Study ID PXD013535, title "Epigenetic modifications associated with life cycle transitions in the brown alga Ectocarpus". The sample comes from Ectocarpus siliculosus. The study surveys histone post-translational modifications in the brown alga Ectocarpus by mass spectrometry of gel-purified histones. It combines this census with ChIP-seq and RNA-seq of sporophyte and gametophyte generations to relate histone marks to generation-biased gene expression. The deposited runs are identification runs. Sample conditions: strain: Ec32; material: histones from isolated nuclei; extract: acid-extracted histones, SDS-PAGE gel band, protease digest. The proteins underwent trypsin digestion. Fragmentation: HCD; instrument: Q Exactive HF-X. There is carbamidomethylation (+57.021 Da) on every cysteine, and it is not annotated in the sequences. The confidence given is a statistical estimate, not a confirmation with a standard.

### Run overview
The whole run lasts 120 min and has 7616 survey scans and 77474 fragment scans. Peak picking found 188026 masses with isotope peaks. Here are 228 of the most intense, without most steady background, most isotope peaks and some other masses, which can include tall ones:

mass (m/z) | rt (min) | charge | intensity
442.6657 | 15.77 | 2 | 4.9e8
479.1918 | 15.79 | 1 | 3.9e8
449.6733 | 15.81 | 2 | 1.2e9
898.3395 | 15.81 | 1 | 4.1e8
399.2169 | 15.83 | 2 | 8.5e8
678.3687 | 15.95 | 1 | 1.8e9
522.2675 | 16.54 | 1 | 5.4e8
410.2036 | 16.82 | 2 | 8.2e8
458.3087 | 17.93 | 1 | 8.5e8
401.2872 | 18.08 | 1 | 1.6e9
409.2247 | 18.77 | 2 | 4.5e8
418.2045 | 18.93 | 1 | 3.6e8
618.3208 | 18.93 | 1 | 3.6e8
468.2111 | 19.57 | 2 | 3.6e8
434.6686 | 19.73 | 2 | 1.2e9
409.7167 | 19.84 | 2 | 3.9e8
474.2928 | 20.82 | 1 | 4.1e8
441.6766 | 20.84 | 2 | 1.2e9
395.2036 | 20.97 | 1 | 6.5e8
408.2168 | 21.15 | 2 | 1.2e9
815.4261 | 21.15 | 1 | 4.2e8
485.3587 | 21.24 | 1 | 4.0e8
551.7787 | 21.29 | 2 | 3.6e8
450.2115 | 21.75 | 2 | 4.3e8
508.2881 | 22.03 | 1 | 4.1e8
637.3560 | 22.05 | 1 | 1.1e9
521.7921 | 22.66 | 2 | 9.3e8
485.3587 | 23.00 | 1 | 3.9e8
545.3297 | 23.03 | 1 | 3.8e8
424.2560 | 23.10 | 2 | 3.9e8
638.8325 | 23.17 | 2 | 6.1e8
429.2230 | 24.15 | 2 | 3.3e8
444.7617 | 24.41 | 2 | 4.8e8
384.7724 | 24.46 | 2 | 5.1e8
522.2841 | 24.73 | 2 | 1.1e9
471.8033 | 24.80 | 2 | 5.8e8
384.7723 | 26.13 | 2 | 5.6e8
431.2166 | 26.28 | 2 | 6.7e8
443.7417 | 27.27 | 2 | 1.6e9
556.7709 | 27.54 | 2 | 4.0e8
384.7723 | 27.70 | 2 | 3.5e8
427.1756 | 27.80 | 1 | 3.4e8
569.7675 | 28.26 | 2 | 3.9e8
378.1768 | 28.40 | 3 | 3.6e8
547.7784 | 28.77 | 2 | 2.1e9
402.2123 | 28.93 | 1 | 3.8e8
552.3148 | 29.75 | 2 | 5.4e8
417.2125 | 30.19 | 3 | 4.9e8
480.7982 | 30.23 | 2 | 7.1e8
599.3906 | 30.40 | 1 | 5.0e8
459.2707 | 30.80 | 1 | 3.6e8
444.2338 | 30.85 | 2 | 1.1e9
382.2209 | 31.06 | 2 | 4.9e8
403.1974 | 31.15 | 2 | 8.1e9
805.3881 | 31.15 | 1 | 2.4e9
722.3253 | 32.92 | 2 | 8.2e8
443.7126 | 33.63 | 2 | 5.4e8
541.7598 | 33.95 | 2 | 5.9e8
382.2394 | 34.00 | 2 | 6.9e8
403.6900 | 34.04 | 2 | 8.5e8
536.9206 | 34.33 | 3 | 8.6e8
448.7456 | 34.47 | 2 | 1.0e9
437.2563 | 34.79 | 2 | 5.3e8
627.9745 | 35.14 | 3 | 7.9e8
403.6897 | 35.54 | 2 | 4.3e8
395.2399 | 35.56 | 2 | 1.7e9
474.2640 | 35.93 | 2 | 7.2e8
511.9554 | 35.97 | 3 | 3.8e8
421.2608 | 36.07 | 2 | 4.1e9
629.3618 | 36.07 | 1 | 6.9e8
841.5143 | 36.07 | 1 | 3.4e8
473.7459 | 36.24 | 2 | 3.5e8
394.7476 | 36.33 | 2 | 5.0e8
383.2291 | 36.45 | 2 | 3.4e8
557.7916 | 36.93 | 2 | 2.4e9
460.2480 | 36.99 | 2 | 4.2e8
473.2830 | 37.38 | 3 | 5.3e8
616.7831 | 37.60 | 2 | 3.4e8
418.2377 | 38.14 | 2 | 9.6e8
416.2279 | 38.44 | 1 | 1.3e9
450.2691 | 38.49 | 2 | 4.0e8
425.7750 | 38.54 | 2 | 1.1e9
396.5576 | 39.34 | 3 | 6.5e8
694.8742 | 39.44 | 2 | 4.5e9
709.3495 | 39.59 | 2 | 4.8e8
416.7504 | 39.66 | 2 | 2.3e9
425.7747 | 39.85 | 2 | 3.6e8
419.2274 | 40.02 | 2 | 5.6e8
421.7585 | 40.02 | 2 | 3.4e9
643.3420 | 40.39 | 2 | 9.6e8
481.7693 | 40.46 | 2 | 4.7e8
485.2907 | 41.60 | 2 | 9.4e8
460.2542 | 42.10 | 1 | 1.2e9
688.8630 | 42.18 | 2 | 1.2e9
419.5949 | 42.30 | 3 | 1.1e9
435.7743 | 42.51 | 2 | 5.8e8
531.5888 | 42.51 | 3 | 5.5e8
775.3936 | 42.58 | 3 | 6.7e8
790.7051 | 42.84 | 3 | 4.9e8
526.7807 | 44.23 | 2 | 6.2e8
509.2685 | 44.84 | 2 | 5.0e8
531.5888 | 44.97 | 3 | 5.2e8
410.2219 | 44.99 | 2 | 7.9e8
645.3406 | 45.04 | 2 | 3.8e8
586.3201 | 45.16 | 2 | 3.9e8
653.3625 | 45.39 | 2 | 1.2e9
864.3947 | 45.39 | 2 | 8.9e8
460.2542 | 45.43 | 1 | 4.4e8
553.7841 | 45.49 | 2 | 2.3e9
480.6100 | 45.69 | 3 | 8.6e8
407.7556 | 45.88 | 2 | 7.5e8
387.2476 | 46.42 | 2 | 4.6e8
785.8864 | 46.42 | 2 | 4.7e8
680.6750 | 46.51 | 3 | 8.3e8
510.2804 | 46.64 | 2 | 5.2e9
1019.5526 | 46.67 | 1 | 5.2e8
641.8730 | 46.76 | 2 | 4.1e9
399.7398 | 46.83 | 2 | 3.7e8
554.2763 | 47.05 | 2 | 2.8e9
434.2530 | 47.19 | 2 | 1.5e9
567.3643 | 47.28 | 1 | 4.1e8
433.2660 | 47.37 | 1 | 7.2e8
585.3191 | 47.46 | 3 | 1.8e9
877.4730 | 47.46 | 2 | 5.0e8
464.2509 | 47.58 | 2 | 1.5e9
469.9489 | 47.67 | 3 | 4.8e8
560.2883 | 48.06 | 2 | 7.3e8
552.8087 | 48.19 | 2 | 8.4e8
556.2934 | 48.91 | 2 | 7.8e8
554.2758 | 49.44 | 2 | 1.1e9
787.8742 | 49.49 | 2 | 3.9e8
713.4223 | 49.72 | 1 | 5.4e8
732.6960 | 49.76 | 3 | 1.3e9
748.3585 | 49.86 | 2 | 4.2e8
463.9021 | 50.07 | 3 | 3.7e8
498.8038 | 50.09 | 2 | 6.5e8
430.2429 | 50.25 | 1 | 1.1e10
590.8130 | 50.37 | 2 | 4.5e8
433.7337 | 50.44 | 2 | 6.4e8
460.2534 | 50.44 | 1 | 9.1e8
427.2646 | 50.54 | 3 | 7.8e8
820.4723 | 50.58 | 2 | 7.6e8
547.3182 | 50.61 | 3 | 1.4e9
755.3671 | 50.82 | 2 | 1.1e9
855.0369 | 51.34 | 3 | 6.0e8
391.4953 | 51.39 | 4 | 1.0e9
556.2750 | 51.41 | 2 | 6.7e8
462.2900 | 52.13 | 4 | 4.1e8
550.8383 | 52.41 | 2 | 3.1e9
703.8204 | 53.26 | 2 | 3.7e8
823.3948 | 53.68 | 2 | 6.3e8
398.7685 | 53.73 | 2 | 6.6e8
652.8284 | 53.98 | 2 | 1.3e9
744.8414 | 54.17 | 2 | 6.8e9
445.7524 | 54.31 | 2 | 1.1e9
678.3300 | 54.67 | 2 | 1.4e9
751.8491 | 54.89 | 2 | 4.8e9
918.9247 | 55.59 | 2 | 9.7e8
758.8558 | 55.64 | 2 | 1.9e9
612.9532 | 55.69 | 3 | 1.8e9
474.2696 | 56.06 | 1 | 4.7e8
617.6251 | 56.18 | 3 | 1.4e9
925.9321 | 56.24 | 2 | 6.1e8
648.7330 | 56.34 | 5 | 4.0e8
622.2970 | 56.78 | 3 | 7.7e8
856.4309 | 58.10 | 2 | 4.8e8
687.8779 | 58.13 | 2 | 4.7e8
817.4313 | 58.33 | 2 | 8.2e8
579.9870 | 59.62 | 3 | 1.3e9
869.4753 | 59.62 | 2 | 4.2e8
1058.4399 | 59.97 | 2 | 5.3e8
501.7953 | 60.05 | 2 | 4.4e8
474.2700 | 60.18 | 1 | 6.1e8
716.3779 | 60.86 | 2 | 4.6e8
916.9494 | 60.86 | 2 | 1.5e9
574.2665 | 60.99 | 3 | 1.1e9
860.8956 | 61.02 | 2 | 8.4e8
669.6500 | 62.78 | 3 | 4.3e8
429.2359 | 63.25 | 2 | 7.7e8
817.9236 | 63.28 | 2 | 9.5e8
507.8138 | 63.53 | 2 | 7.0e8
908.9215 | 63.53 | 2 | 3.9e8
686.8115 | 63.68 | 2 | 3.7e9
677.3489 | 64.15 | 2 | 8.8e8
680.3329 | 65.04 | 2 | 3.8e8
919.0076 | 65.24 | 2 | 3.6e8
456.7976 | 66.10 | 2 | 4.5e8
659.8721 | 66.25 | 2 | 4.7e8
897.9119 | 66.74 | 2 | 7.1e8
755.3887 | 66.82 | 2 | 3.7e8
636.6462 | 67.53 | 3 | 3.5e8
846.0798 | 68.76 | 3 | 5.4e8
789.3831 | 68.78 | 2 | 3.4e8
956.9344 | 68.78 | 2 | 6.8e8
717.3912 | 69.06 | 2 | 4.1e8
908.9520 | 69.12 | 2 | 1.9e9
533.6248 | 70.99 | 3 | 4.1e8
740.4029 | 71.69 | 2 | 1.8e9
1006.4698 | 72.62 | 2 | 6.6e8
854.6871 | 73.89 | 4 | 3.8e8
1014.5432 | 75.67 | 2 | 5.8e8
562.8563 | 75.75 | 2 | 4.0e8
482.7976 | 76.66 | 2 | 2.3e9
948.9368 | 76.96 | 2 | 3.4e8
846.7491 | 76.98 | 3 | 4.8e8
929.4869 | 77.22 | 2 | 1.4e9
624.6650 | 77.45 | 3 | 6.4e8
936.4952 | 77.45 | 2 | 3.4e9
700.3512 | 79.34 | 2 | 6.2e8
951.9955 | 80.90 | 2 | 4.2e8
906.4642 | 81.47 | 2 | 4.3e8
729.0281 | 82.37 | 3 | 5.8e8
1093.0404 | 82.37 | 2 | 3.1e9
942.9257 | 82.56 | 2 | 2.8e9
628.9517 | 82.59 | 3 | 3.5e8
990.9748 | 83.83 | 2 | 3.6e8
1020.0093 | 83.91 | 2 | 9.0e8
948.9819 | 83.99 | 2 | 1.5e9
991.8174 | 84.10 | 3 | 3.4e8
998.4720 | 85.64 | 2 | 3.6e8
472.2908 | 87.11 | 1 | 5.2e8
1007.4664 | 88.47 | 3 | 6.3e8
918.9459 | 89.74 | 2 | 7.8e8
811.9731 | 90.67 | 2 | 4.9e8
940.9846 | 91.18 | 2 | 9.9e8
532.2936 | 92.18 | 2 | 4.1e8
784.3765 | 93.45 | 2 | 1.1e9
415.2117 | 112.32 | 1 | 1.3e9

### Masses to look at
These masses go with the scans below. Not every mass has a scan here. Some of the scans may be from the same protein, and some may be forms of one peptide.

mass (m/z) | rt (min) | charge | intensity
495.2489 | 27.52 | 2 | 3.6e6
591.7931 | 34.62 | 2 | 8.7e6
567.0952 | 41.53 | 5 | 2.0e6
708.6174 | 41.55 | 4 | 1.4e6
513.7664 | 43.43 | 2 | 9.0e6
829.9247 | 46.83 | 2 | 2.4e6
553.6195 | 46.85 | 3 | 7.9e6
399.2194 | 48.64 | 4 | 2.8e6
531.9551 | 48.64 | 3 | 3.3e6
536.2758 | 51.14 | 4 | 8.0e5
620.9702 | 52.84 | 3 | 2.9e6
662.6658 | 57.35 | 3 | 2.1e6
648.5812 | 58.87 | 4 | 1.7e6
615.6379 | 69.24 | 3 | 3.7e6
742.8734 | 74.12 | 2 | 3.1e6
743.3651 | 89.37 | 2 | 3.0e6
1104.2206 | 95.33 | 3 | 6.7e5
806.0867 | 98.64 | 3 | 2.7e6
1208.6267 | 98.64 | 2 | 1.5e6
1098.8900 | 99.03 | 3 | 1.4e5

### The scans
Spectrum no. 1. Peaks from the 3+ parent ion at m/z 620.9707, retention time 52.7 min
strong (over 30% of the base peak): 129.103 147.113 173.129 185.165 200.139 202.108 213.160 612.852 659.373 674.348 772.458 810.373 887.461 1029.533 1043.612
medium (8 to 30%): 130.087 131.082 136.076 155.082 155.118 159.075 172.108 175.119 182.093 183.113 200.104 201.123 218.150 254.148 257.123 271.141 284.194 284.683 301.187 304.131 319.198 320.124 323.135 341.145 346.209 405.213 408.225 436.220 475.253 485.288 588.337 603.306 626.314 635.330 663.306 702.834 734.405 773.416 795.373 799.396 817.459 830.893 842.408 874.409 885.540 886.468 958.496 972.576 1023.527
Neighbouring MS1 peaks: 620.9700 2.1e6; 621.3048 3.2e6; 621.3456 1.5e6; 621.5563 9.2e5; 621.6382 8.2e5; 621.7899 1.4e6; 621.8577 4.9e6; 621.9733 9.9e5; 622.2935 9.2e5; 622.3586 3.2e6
Rank 1: LSAGQAM[Oxidation]YHFLSGYTAK
Probability: 99%
From: phosphoenolpyruvate carboxykinase (ATP) (Esi_0035_0144, D7FYY3)
Matched peaks: 147.11 y1, 218.15 y2, 319.20 y3, 626.31 y6, 886.47 y8, 1023.53 y9, 702.83 y12++, 795.37 y14++, 830.89 y15++, 874.41 y16++, 201.12 b2, 129.10 y1-H2O, 130.09 y1-NH3, 200.14 y2-H2O, 301.19 y3-H2O, 842.41 y16-CH4SO++, 183.11 b2-H2O, 254.15 b3-H2O, 173.13 a2, 136.08 imm Y
Probable second peptide in the scan: QAASLIALEAQK (2+, m/z 621.86): 200.10 b2, 271.14 b3, 346.21 y3, 475.25 y4, 588.34 y5, 659.37 y6, 772.46 y7, 885.54 y8, 972.58 y9, 1043.61 y10

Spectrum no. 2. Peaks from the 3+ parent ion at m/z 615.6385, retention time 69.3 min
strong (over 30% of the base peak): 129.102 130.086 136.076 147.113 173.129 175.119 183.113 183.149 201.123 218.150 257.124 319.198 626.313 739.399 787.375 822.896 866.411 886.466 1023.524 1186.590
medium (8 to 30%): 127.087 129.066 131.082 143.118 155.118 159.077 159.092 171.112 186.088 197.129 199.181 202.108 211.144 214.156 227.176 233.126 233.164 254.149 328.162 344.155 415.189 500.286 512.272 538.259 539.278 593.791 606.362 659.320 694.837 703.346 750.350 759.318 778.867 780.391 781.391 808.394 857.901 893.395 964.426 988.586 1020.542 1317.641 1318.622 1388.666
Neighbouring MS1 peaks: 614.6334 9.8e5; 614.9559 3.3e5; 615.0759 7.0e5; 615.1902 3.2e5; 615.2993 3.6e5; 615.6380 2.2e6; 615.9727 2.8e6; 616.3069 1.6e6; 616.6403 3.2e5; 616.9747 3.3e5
Against scan 1, the neutral mass is about 16.00 Da lighter. Shared peaks include scan 1's b2, y1, y2, y3, y6, y8 and y9. Shifted by that mass, divided by the ion's charge: scan 1's y12++ to 694.84, y14++ to 787.38, y15++ to 822.90, y16++ to 866.41.
Rank 1: LSAGQAMYHFLSGYTAK
Probability: 99%
From: phosphoenolpyruvate carboxykinase (ATP) (Esi_0035_0144, D7FYY3)
Matched peaks: 147.11 y1, 218.15 y2, 319.20 y3, 539.28 y5, 626.31 y6, 739.40 y7, 886.47 y8, 1023.52 y9, 512.27 y9++, 1186.59 y10, 1317.64 y11, 1388.67 y12, 694.84 y12++, 787.38 y14++, 822.90 y15++, 866.41 y16++, 201.12 b2, 659.32 b7, 129.10 y1-H2O, 130.09 y1-NH3, 750.35 y13-NH3++, 778.87 y14-NH3++, 857.90 y16-NH3++, 183.11 b2-H2O, 254.15 b3-H2O, 173.13 a2, 129.07 internal AG, 131.08 internal SA-CO, 159.08 internal SA, 186.09 internal GQ, 257.12 internal AGQ, 328.16 internal AGQA, 344.16 internal SAGQ, 136.08 imm Y

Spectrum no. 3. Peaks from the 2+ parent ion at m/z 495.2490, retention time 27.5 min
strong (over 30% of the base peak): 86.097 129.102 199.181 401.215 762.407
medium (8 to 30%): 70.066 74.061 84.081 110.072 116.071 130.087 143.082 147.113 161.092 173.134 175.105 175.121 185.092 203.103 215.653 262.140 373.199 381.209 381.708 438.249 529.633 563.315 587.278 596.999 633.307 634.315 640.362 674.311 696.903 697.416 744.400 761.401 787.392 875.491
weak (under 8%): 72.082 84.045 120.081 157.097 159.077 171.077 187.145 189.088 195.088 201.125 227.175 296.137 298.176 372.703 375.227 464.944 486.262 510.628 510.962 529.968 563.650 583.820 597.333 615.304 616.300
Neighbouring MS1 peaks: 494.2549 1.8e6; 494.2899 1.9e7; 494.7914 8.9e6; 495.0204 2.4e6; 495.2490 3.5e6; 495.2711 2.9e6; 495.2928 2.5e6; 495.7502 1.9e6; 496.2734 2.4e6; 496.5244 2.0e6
Rank 1: TTLSADPER
Probability: 99%
From: phosphoenolpyruvate carboxykinase (ATP) (Esi_0035_0144, D7FYY3)
Matched peaks: 175.12 y1, 401.22 y3, 587.28 y5, 674.31 y6, 787.39 y7, 203.10 b2, 185.09 b2-H2O, 298.18 b3-H2O, 74.06 a1, 175.11 a2, 70.07 imm P, 84.05 imm E-H2O, 86.10 imm L/I

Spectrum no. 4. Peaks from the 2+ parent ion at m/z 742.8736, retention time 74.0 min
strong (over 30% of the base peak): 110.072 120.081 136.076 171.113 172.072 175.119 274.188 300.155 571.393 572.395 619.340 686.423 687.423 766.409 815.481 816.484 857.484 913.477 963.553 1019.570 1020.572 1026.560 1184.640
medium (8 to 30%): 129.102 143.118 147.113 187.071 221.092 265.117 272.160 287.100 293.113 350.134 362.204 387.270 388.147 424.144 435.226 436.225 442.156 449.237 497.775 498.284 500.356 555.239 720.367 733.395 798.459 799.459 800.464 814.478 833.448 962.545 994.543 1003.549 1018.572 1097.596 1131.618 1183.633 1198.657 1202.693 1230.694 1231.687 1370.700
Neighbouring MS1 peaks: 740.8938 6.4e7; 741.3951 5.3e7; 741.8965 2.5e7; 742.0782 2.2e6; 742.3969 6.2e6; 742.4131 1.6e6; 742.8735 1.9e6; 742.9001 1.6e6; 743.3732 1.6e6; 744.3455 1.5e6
Rank 1: NGDTALFFGLSGTGK
Probability: 99%
From: phosphoenolpyruvate carboxykinase (ATP) (Esi_0035_0144, D7FYY3)
Matched peaks: 147.11 y1, 362.20 y4, 449.24 y5, 619.34 y7, 766.41 y8, 913.48 y9, 1026.56 y10, 1097.60 y11, 1198.66 y12, 1370.70 y14, 172.07 b2, 287.10 b3, 388.15 b4, 129.10 y1-H2O, 442.16 b5-NH3, 555.24 b6-NH3, 120.08 imm F

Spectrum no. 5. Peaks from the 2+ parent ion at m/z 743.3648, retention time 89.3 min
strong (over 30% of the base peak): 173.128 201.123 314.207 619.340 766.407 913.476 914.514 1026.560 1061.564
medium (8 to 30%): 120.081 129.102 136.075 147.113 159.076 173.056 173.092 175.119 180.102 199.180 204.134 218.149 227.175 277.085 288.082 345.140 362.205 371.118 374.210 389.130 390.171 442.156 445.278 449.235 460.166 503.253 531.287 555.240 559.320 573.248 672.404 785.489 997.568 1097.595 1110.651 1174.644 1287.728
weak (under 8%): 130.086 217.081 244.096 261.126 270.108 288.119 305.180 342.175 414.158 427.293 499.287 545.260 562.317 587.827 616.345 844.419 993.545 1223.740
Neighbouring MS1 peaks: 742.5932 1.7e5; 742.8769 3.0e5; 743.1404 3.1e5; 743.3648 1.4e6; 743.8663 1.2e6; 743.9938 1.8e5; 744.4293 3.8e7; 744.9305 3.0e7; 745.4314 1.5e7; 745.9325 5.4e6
Relative to scan 4, this peptide measures about 0.98 Da heavier. Recurring here: scan 4's y1, y4, y5, y7, y8, y9, y10 and y11. Shifted by that mass: scan 4's b2 to 173.06, b3 to 288.08, b4 to 389.13.
Rank 1: N[Deamidated]GDTALFFGLSGTGK
Probability: 99%
From: phosphoenolpyruvate carboxykinase (ATP) (Esi_0035_0144, D7FYY3)
Matched peaks: 147.11 y1, 204.13 y2, 305.18 y3, 362.21 y4, 449.24 y5, 562.32 y6, 619.34 y7, 766.41 y8, 913.48 y9, 1026.56 y10, 1097.60 y11, 173.06 b2, 288.08 b3, 389.13 b4, 460.17 b5, 573.25 b6, 129.10 y1-H2O, 130.09 y1-NH3, 371.12 b4-H2O, 442.16 b5-H2O, 555.24 b6-H2O, 270.11 internal DTA-H2O, 288.12 internal DTA, 345.14 internal GDTA, 120.08 imm F

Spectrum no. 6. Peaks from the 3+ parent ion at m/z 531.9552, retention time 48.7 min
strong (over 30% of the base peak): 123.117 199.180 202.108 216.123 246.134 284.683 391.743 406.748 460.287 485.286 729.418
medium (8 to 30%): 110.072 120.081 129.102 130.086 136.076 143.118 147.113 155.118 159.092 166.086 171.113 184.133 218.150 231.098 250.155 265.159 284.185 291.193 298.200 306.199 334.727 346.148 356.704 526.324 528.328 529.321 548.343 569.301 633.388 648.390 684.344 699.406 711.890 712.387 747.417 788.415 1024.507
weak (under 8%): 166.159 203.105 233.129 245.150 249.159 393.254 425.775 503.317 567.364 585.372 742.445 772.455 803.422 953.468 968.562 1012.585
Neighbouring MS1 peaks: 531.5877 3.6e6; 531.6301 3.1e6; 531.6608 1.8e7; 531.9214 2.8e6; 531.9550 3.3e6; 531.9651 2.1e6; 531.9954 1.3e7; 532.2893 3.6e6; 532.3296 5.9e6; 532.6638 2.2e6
Rank 1: IITELAWQHHFAK
Probability: 90%
From: phosphoenolpyruvate carboxykinase (ATP) (Esi_0035_0144, D7FYY3)
Matched peaks: 147.11 y1, 218.15 y2, 953.47 y7, 1024.51 y8, 569.30 y9++, 684.34 y11++, 129.10 y1-H2O, 130.09 y1-NH3, 199.18 a2, 110.07 imm H, 120.08 imm F, 159.09 imm W

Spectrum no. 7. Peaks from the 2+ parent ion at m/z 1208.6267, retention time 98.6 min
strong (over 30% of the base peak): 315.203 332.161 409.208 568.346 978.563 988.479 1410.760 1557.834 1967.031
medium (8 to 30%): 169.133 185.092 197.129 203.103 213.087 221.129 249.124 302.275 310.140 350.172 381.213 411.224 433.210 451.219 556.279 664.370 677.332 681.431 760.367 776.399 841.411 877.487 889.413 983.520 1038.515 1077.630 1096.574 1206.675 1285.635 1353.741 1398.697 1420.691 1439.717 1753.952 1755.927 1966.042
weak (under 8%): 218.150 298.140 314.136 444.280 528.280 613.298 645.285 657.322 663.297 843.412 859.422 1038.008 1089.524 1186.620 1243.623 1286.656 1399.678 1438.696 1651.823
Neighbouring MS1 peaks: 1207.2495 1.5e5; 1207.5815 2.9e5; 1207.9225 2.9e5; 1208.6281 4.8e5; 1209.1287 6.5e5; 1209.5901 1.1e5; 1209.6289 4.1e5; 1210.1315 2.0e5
Rank 1: TTFTPDPVFGFEVPAELPGVPAK
Probability: 99%
From: phosphoenolpyruvate carboxykinase (ATP) (Esi_0035_0144, D7FYY3)
Matched peaks: 218.15 y2, 315.20 y3, 568.35 y6, 681.43 y7, 978.56 y10, 1077.63 y11, 1206.68 y12, 1353.74 y13, 1410.76 y14, 1557.83 y15, 1753.95 y17, 877.49 y17++, 1966.04 y19, 983.52 y19++, 203.10 b2, 350.17 b3, 451.22 b4, 663.30 b6, 859.42 b8, 1438.70 b13, 185.09 b2-H2O, 332.16 b3-H2O, 433.21 b4-H2O, 645.29 b6-H2O, 841.41 b8-H2O, 988.48 b9-H2O, 1420.69 b13-H2O, 169.13 internal PV-CO, 197.13 internal PV, 213.09 internal PD, 221.13 internal TF-CO, 249.12 internal TF, 298.14 internal PAE, 310.14 internal PDP, 314.14 internal TPD, 409.21 internal PDPV, 411.22 internal PAEL, 556.28 internal PDPVF, 613.30 internal PDPVFG, 677.33 internal PVFGFE, 1967.03 y19 isotope

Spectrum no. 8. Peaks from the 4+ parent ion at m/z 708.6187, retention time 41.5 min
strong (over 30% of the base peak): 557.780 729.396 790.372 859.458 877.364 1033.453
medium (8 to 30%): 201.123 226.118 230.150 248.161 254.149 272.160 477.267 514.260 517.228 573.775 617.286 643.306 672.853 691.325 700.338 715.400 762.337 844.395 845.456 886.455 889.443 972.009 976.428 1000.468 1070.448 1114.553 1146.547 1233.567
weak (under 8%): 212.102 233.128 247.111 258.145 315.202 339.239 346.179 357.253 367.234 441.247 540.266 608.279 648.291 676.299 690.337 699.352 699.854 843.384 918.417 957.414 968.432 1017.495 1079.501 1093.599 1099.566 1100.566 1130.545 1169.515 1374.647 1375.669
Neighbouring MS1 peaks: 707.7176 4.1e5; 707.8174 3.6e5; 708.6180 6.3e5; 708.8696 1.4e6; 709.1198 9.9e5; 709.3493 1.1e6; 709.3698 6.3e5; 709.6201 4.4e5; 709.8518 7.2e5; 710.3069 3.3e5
Rank 1: ATGITKPSTVHHNLPYPQVFEHETK
Probability: 90%
From: phosphoenolpyruvate carboxykinase (ATP) (Esi_0035_0144, D7FYY3)
Matched peaks: 248.16 y2, 514.26 y4, 643.31 y5, 790.37 y6, 889.44 y7, 1017.50 y8, 1114.55 y9, 557.78 y9++, 1130.55 y19++, 1093.60 b11, 672.85 b13++, 729.40 b14++, 859.46 b16++, 972.01 b18++, 230.15 y2-H2O, 1000.47 y8-NH3, 212.10 b3-H2O
Probable second peptide in the scan: LASIGVDNTEENR (2+, m/z 709.35): 272.16 b3, 648.29 y5, 762.34 y6, 877.36 y7, 976.43 y8, 1033.45 y9, 1233.57 y11

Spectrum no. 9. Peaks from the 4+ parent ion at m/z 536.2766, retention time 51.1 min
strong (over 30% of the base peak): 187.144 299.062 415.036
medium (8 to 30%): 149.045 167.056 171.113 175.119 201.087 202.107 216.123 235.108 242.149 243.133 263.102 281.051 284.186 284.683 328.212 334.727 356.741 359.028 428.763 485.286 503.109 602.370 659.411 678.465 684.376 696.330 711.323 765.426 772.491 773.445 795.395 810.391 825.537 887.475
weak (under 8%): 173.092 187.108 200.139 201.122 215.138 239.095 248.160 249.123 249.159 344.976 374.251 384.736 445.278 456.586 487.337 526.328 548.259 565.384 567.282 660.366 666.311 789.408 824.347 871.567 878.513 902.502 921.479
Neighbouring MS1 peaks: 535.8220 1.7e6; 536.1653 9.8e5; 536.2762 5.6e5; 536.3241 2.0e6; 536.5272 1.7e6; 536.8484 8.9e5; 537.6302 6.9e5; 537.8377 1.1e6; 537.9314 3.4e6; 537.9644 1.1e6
Rank 1: TINLSHENEPEIYDAIKR
Probability: 90%
From: phosphoenolpyruvate carboxykinase (ATP) (Esi_0035_0144, D7FYY3)
Matched peaks: 175.12 y1, 487.34 y4, 602.37 y5, 765.43 y6, 878.51 y7, 215.14 b2, 795.40 b7, 200.14 y3-NH3++, 187.14 a2

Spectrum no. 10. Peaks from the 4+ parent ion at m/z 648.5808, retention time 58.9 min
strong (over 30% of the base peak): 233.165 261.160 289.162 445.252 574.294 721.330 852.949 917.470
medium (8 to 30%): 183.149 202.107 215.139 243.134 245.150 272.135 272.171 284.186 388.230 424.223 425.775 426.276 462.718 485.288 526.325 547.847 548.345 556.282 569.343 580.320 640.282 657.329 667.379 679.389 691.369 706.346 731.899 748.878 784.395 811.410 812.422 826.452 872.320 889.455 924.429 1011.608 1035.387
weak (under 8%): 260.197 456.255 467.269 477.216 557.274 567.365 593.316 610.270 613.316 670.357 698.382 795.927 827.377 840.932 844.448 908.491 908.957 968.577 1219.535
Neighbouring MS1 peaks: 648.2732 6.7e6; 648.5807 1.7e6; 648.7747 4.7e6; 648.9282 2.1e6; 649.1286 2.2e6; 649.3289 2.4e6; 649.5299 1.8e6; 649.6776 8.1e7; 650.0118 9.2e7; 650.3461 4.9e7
Rank 1: RDALLENVVIKDNGEPDYTDVSK as its M+1 isotope
Probability: 80%
From: phosphoenolpyruvate carboxykinase (ATP) (Esi_0035_0144, D7FYY3), if the peptide is right
Matched peaks: 827.38 y7, 924.43 y8, 462.72 y8++, 272.14 b2, 456.26 b4, 569.34 b5, 698.38 b6, 812.42 b7, 731.90 b13-H2O++

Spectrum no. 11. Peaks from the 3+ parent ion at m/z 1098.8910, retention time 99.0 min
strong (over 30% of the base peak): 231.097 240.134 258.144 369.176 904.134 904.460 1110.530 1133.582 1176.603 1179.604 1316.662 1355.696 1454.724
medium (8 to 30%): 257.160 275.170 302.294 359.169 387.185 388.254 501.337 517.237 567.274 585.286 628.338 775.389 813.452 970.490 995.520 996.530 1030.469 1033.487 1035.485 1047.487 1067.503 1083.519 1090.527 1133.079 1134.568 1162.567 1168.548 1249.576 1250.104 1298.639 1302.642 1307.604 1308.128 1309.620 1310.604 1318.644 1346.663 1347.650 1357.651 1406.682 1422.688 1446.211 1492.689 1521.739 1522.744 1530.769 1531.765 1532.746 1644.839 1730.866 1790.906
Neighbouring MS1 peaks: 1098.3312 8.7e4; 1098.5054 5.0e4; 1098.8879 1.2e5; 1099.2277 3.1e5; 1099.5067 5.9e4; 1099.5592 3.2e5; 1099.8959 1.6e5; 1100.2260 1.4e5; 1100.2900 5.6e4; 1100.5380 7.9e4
Rank 1: GVTEPTPNFSAGFGAAFLTLHPTMYADLLQK
Probability: 90%
From: phosphoenolpyruvate carboxykinase (ATP) (Esi_0035_0144, D7FYY3)
Matched peaks: 275.17 y2, 388.25 y3, 501.34 y4, 1179.60 y10, 1316.66 y11, 995.52 y18++, 1133.08 y21++, 1176.60 y22++, 1355.70 y25++, 1454.72 y27++, 258.14 b3, 387.19 b4, 585.29 b6, 1030.47 b10, 257.16 y2-H2O, 1162.57 y10-NH3, 1298.64 y11-H2O, 1346.66 y25-H2O++, 1446.21 y27-NH3++, 240.13 b3-H2O, 369.18 b4-H2O, 567.27 b6-H2O, 231.10 internal TE, 359.17 internal PNF, 517.24 internal PNFSA, 1133.58 y21++ isotope

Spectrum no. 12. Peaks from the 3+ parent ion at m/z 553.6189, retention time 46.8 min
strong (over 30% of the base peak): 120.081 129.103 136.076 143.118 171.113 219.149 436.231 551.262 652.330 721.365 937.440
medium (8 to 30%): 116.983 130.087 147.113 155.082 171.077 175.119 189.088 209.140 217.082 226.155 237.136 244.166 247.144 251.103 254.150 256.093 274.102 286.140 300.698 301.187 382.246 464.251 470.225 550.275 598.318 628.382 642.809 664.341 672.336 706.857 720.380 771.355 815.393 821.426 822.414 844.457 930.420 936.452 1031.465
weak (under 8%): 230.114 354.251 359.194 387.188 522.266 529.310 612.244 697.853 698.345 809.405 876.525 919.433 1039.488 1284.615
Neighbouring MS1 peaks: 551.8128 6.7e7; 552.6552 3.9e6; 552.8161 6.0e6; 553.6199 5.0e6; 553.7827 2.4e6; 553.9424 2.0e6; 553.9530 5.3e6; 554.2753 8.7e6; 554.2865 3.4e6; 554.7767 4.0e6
Rank 1: FVKPGVTDYTSYGPK
Probability: 99%
From: phosphoenolpyruvate carboxykinase (ATP) (Esi_0035_0144, D7FYY3)
Matched peaks: 147.11 y1, 244.17 y2, 301.19 y3, 464.25 y4, 652.33 y6, 815.39 y7, 930.42 y8, 1031.47 y9, 1284.62 y12, 642.81 y12++, 706.86 y13++, 247.14 b2, 529.31 b5, 628.38 b6, 844.46 b8, 129.10 y1-H2O, 130.09 y1-NH3, 226.16 y2-H2O, 697.85 y13-H2O++, 698.35 y13-NH3++, 219.15 a2, 254.15 internal PGV, 382.25 internal VKPG, 470.23 internal PGVTD, 120.08 imm F, 136.08 imm Y

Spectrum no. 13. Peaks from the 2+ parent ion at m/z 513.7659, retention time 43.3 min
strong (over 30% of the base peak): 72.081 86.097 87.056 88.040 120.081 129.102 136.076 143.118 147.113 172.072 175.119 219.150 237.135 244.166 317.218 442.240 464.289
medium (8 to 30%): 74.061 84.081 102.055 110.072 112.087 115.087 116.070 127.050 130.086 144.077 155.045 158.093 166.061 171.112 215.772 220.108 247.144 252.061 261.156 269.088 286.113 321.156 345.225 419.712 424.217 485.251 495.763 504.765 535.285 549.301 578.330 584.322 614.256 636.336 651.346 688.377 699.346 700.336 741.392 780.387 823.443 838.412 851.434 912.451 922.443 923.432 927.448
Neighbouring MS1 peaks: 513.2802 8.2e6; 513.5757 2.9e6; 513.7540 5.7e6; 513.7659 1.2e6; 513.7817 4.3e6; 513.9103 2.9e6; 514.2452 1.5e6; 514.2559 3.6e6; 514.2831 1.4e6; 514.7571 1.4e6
Rank 1: VFENIYNK
Probability: 99%
From: phosphoenolpyruvate carboxykinase (ATP) (Esi_0035_0144, D7FYY3)
Matched peaks: 147.11 y1, 261.16 y2, 424.22 y3, 651.35 y5, 780.39 y6, 927.45 y7, 247.14 b2, 129.10 y1-H2O, 130.09 y1-NH3, 219.15 a2, 504.77 prec-H2O++, 72.08 imm V, 84.08 imm K-NH3, 86.10 imm L/I, 87.06 imm N, 102.06 imm E, 120.08 imm F, 136.08 imm Y
Probable second peptide in the scan: GLRDVFYR (2+, m/z 513.28): 171.11 b2, 175.12 y1, 442.24 b4, 485.25 y3, 584.32 y4, 688.38 b6, 699.35 y5, 851.43 b7

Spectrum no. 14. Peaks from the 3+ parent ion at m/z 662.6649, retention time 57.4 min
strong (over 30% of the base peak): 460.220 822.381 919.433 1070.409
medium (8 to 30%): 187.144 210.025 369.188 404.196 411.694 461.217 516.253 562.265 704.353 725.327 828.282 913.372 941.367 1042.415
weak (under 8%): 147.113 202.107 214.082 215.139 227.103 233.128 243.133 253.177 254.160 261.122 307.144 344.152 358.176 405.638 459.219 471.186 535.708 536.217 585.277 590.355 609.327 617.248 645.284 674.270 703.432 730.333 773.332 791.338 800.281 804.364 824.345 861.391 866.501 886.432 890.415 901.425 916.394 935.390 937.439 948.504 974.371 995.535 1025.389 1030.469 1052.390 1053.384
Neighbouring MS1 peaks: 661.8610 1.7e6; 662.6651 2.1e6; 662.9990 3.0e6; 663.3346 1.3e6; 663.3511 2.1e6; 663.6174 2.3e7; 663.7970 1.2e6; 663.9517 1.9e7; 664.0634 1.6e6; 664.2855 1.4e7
Rank 1: TINLSHENEPEIYDAIK
Probability: 90%
From: phosphoenolpyruvate carboxykinase (ATP) (Esi_0035_0144, D7FYY3)
Matched peaks: 147.11 y1, 609.33 y5, 948.50 y8, 886.43 y15++, 215.14 b2, 187.14 a2

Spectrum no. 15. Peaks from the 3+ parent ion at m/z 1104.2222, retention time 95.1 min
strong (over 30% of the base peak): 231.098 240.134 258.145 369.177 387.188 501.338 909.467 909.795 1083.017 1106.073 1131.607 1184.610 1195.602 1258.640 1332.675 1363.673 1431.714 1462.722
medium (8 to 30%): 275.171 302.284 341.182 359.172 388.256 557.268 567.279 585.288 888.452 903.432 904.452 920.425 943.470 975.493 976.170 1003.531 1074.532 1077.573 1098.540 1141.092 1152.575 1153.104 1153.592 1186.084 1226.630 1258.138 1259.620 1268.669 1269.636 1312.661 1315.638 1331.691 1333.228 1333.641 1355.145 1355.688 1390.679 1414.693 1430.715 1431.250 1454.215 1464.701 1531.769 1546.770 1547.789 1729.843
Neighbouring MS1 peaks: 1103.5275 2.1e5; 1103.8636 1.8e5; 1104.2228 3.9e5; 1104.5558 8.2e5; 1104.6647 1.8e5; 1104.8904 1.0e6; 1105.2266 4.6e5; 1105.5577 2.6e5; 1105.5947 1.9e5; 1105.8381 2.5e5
Compared with scan 11, this peptide measures about 15.99 Da heavier. The peaks in common include scan 11's b3, b4, b6, y2, y3 and y4. Moved by the same mass, divided by the ion's charge: that scan's y10 to 1195.60, y11 to 1332.68, y18++ to 1003.53, y21++ to 1141.09, y22++ to 1184.61.
Rank 1: GVTEPTPNFSAGFGAAFLTLHPTM[Oxidation]YADLLQK
Probability: 90%
From: phosphoenolpyruvate carboxykinase (ATP) (Esi_0035_0144, D7FYY3)
Matched peaks: 275.17 y2, 388.26 y3, 501.34 y4, 1098.54 y9, 1195.60 y10, 1332.68 y11, 1546.77 y13, 1003.53 y18++, 1141.09 y21++, 1184.61 y22++, 1258.14 y23++, 1363.67 y25++, 1462.72 y27++, 258.15 b3, 387.19 b4, 585.29 b6, 943.47 b9, 1131.61 y10-CH4SO, 1268.67 y11-CH4SO, 1315.64 y11-NH3, 1331.69 y25-CH4SO++, 1454.22 y27-NH3++, 240.13 b3-H2O, 369.18 b4-H2O, 567.28 b6-H2O, 231.10 internal TE, 359.17 internal PNF, 557.27 internal PTPNF, 1258.64 y23++ isotope

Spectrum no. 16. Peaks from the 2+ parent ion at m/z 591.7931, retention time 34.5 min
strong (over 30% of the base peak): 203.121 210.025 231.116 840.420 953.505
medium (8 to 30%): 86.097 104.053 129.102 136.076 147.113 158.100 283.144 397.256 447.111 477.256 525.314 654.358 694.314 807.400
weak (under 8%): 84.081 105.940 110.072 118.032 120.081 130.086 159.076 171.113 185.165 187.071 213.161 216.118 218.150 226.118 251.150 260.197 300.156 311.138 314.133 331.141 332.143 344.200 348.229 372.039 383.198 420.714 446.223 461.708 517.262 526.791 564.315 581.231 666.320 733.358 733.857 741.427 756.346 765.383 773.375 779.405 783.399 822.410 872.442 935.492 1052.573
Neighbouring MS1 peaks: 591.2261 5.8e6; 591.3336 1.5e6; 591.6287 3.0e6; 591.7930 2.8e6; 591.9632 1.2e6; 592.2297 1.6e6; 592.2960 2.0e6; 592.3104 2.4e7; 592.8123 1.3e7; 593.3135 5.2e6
Rank 1: YFVQQAPSDK
Probability: 90%
From: phosphoenolpyruvate carboxykinase (ATP) (Esi_0035_0144, D7FYY3)
Matched peaks: 147.11 y1, 446.22 y4, 517.26 y5, 773.38 y7, 872.44 y8, 311.14 b2, 666.32 b5, 129.10 y1-H2O, 130.09 y1-NH3, 332.14 y3-NH3, 756.35 y7-NH3, 283.14 a2, 84.08 imm K-NH3, 120.08 imm F, 136.08 imm Y
Probable second peptide in the scan: MVLGEEGAHIK (2+, m/z 592.31): 231.12 b2, 260.20 y2, 344.20 b3, 397.26 y3, 525.31 y5, 654.36 y6, 783.40 y7, 840.42 y8, 953.51 y9, 1052.57 y10

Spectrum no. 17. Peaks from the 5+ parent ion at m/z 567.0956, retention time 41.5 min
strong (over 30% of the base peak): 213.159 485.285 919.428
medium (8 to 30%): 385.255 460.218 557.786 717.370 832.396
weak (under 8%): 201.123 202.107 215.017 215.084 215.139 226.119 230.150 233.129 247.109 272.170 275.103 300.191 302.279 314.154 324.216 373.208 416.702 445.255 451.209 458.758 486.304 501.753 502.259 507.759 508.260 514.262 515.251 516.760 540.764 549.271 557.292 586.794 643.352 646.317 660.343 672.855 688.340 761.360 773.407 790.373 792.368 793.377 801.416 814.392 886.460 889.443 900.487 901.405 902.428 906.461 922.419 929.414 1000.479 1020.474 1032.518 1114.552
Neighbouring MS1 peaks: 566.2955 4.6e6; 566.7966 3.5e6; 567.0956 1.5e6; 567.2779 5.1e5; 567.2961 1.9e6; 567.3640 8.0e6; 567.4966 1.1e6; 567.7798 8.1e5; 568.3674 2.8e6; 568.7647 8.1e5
The same neutral mass as scan 8, at another charge and at about the same time. Shared peaks include that scan's b13++, y4, y6, y7, y9 and y9++.
Rank 1: ATGITKPSTVHHNLPYPQVFEHETK
Probability: 90%
From: phosphoenolpyruvate carboxykinase (ATP) (Esi_0035_0144, D7FYY3)
Matched peaks: 514.26 y4, 790.37 y6, 889.44 y7, 1114.55 y9, 557.79 y9++, 672.86 b13++, 773.41 b21+++, 230.15 y2-H2O, 1000.48 y8-NH3, 549.27 y9-NH3++

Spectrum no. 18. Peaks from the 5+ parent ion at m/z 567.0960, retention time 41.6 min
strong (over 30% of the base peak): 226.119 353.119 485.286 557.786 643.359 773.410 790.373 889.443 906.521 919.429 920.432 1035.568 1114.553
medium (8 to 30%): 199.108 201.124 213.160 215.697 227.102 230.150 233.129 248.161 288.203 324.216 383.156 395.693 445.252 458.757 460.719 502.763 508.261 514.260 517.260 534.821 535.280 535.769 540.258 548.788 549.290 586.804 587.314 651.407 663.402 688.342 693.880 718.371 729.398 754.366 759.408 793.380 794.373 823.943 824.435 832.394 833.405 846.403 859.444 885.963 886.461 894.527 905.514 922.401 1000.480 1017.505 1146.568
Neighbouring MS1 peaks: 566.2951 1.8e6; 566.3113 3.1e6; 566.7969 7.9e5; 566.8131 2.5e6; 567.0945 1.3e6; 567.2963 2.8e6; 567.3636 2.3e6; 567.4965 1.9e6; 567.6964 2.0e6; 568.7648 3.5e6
Same precursor as scan 17 and at about the same time. Recurring here: scan 17's b21+++, y4, y6, y7, y9 and y9++.
Rank 1: ATGITKPSTVHHNLPYPQVFEHETK
Probability: 90%
From: phosphoenolpyruvate carboxykinase (ATP) (Esi_0035_0144, D7FYY3)
Matched peaks: 248.16 y2, 514.26 y4, 790.37 y6, 395.69 y6++, 889.44 y7, 1017.51 y8, 1114.55 y9, 557.79 y9++, 729.40 b14++, 859.44 b16++, 773.41 b21+++, 230.15 y2-H2O, 1000.48 y8-NH3

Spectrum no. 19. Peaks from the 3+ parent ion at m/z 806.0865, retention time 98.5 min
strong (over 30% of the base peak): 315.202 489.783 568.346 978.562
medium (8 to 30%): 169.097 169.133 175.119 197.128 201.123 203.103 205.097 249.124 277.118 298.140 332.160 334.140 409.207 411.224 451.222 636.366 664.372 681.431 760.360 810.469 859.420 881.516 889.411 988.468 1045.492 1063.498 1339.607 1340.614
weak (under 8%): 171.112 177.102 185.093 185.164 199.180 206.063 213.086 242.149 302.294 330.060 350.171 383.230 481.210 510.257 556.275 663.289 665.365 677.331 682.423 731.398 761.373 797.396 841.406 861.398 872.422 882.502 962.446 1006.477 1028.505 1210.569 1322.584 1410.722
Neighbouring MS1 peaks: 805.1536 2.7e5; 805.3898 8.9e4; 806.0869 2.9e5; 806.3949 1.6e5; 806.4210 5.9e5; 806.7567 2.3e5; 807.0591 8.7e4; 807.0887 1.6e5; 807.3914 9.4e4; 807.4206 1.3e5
Same neutral mass as scan 7, in a different charge state and at about the same time. Shared peaks include that scan's b3, b4, b6, b8, y3, y6, y7 and y10.
Rank 1: TTFTPDPVFGFEVPAELPGVPAK
Probability: 99%
From: phosphoenolpyruvate carboxykinase (ATP) (Esi_0035_0144, D7FYY3)
Matched peaks: 315.20 y3, 568.35 y6, 681.43 y7, 810.47 y8, 881.52 y9, 978.56 y10, 489.78 y10++, 203.10 b2, 350.17 b3, 451.22 b4, 663.29 b6, 760.36 b7, 859.42 b8, 1006.48 b9, 1063.50 b10, 1210.57 b11, 1339.61 b12, 201.12 y2-NH3, 185.09 b2-H2O, 332.16 b3-H2O, 841.41 b8-H2O, 988.47 b9-H2O, 1045.49 b10-H2O, 169.10 internal PA, 169.13 internal PV-CO, 177.10 internal FG-CO, 197.13 internal PV, 205.10 internal FG, 213.09 internal PD, 249.12 internal TF, 277.12 internal FE, 298.14 internal PAE, 334.14 internal GFE, 409.21 internal PDPV, 411.22 internal PAEL, 481.21 internal FGFE, 556.28 internal PDPVF, 677.33 internal PVFGFE, 1340.61 b12 isotope

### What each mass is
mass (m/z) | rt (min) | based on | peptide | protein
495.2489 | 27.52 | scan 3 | TTLSADPER | phosphoenolpyruvate carboxykinase (ATP) (D7FYY3)
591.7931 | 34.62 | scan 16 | YFVQQAPSDK | phosphoenolpyruvate carboxykinase (ATP) (D7FYY3)
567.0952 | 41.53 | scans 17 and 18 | ATGITKPSTVHHNLPYPQVFEHETK | phosphoenolpyruvate carboxykinase (ATP) (D7FYY3)
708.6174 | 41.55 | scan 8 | ATGITKPSTVHHNLPYPQVFEHETK | phosphoenolpyruvate carboxykinase (ATP) (D7FYY3)
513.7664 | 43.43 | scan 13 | VFENIYNK | phosphoenolpyruvate carboxykinase (ATP) (D7FYY3)
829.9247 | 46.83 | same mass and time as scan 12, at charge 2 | FVKPGVTDYTSYGPK | phosphoenolpyruvate carboxykinase (ATP) (D7FYY3)
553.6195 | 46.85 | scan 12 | FVKPGVTDYTSYGPK | phosphoenolpyruvate carboxykinase (ATP) (D7FYY3)
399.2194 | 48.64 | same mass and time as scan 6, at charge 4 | IITELAWQHHFAK | phosphoenolpyruvate carboxykinase (ATP) (D7FYY3)
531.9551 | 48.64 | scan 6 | IITELAWQHHFAK | phosphoenolpyruvate carboxykinase (ATP) (D7FYY3)
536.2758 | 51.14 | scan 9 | TINLSHENEPEIYDAIKR | phosphoenolpyruvate carboxykinase (ATP) (D7FYY3)
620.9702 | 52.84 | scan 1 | LSAGQAM[Oxidation]YHFLSGYTAK | phosphoenolpyruvate carboxykinase (ATP) (D7FYY3)
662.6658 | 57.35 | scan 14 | TINLSHENEPEIYDAIK | phosphoenolpyruvate carboxykinase (ATP) (D7FYY3)
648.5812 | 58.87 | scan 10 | RDALLENVVIKDNGEPDYTDVSK as its M+1 isotope (uncertain) | phosphoenolpyruvate carboxykinase (ATP) (D7FYY3), if the peptide is right
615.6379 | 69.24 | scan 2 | LSAGQAMYHFLSGYTAK | phosphoenolpyruvate carboxykinase (ATP) (D7FYY3)
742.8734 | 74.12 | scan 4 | NGDTALFFGLSGTGK | phosphoenolpyruvate carboxykinase (ATP) (D7FYY3)
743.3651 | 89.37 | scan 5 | N[Deamidated]GDTALFFGLSGTGK | phosphoenolpyruvate carboxykinase (ATP) (D7FYY3)
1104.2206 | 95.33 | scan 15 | GVTEPTPNFSAGFGAAFLTLHPTM[Oxidation]YADLLQK | phosphoenolpyruvate carboxykinase (ATP) (D7FYY3)
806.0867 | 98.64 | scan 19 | TTFTPDPVFGFEVPAELPGVPAK | phosphoenolpyruvate carboxykinase (ATP) (D7FYY3)
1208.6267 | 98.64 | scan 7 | TTFTPDPVFGFEVPAELPGVPAK | phosphoenolpyruvate carboxykinase (ATP) (D7FYY3)
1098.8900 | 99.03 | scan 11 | GVTEPTPNFSAGFGAAFLTLHPTMYADLLQK | phosphoenolpyruvate carboxykinase (ATP) (D7FYY3)

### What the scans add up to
- Scans 1, 2, 3, 4, 5, 6, 7, 8, 9, 11, 12, 13, 14, 15, 16, 17, 18 and 19: 12 peptides of phosphoenolpyruvate carboxykinase (ATP) (Esi_0035_0144, D7FYY3). These scans cover residues 57-81, 109-118, 133-140, 171-183, 275-298, 324-341, 408-424, 431-461, 508-530 and 562-576 of its 576 residues. Scan 10 may belong here too.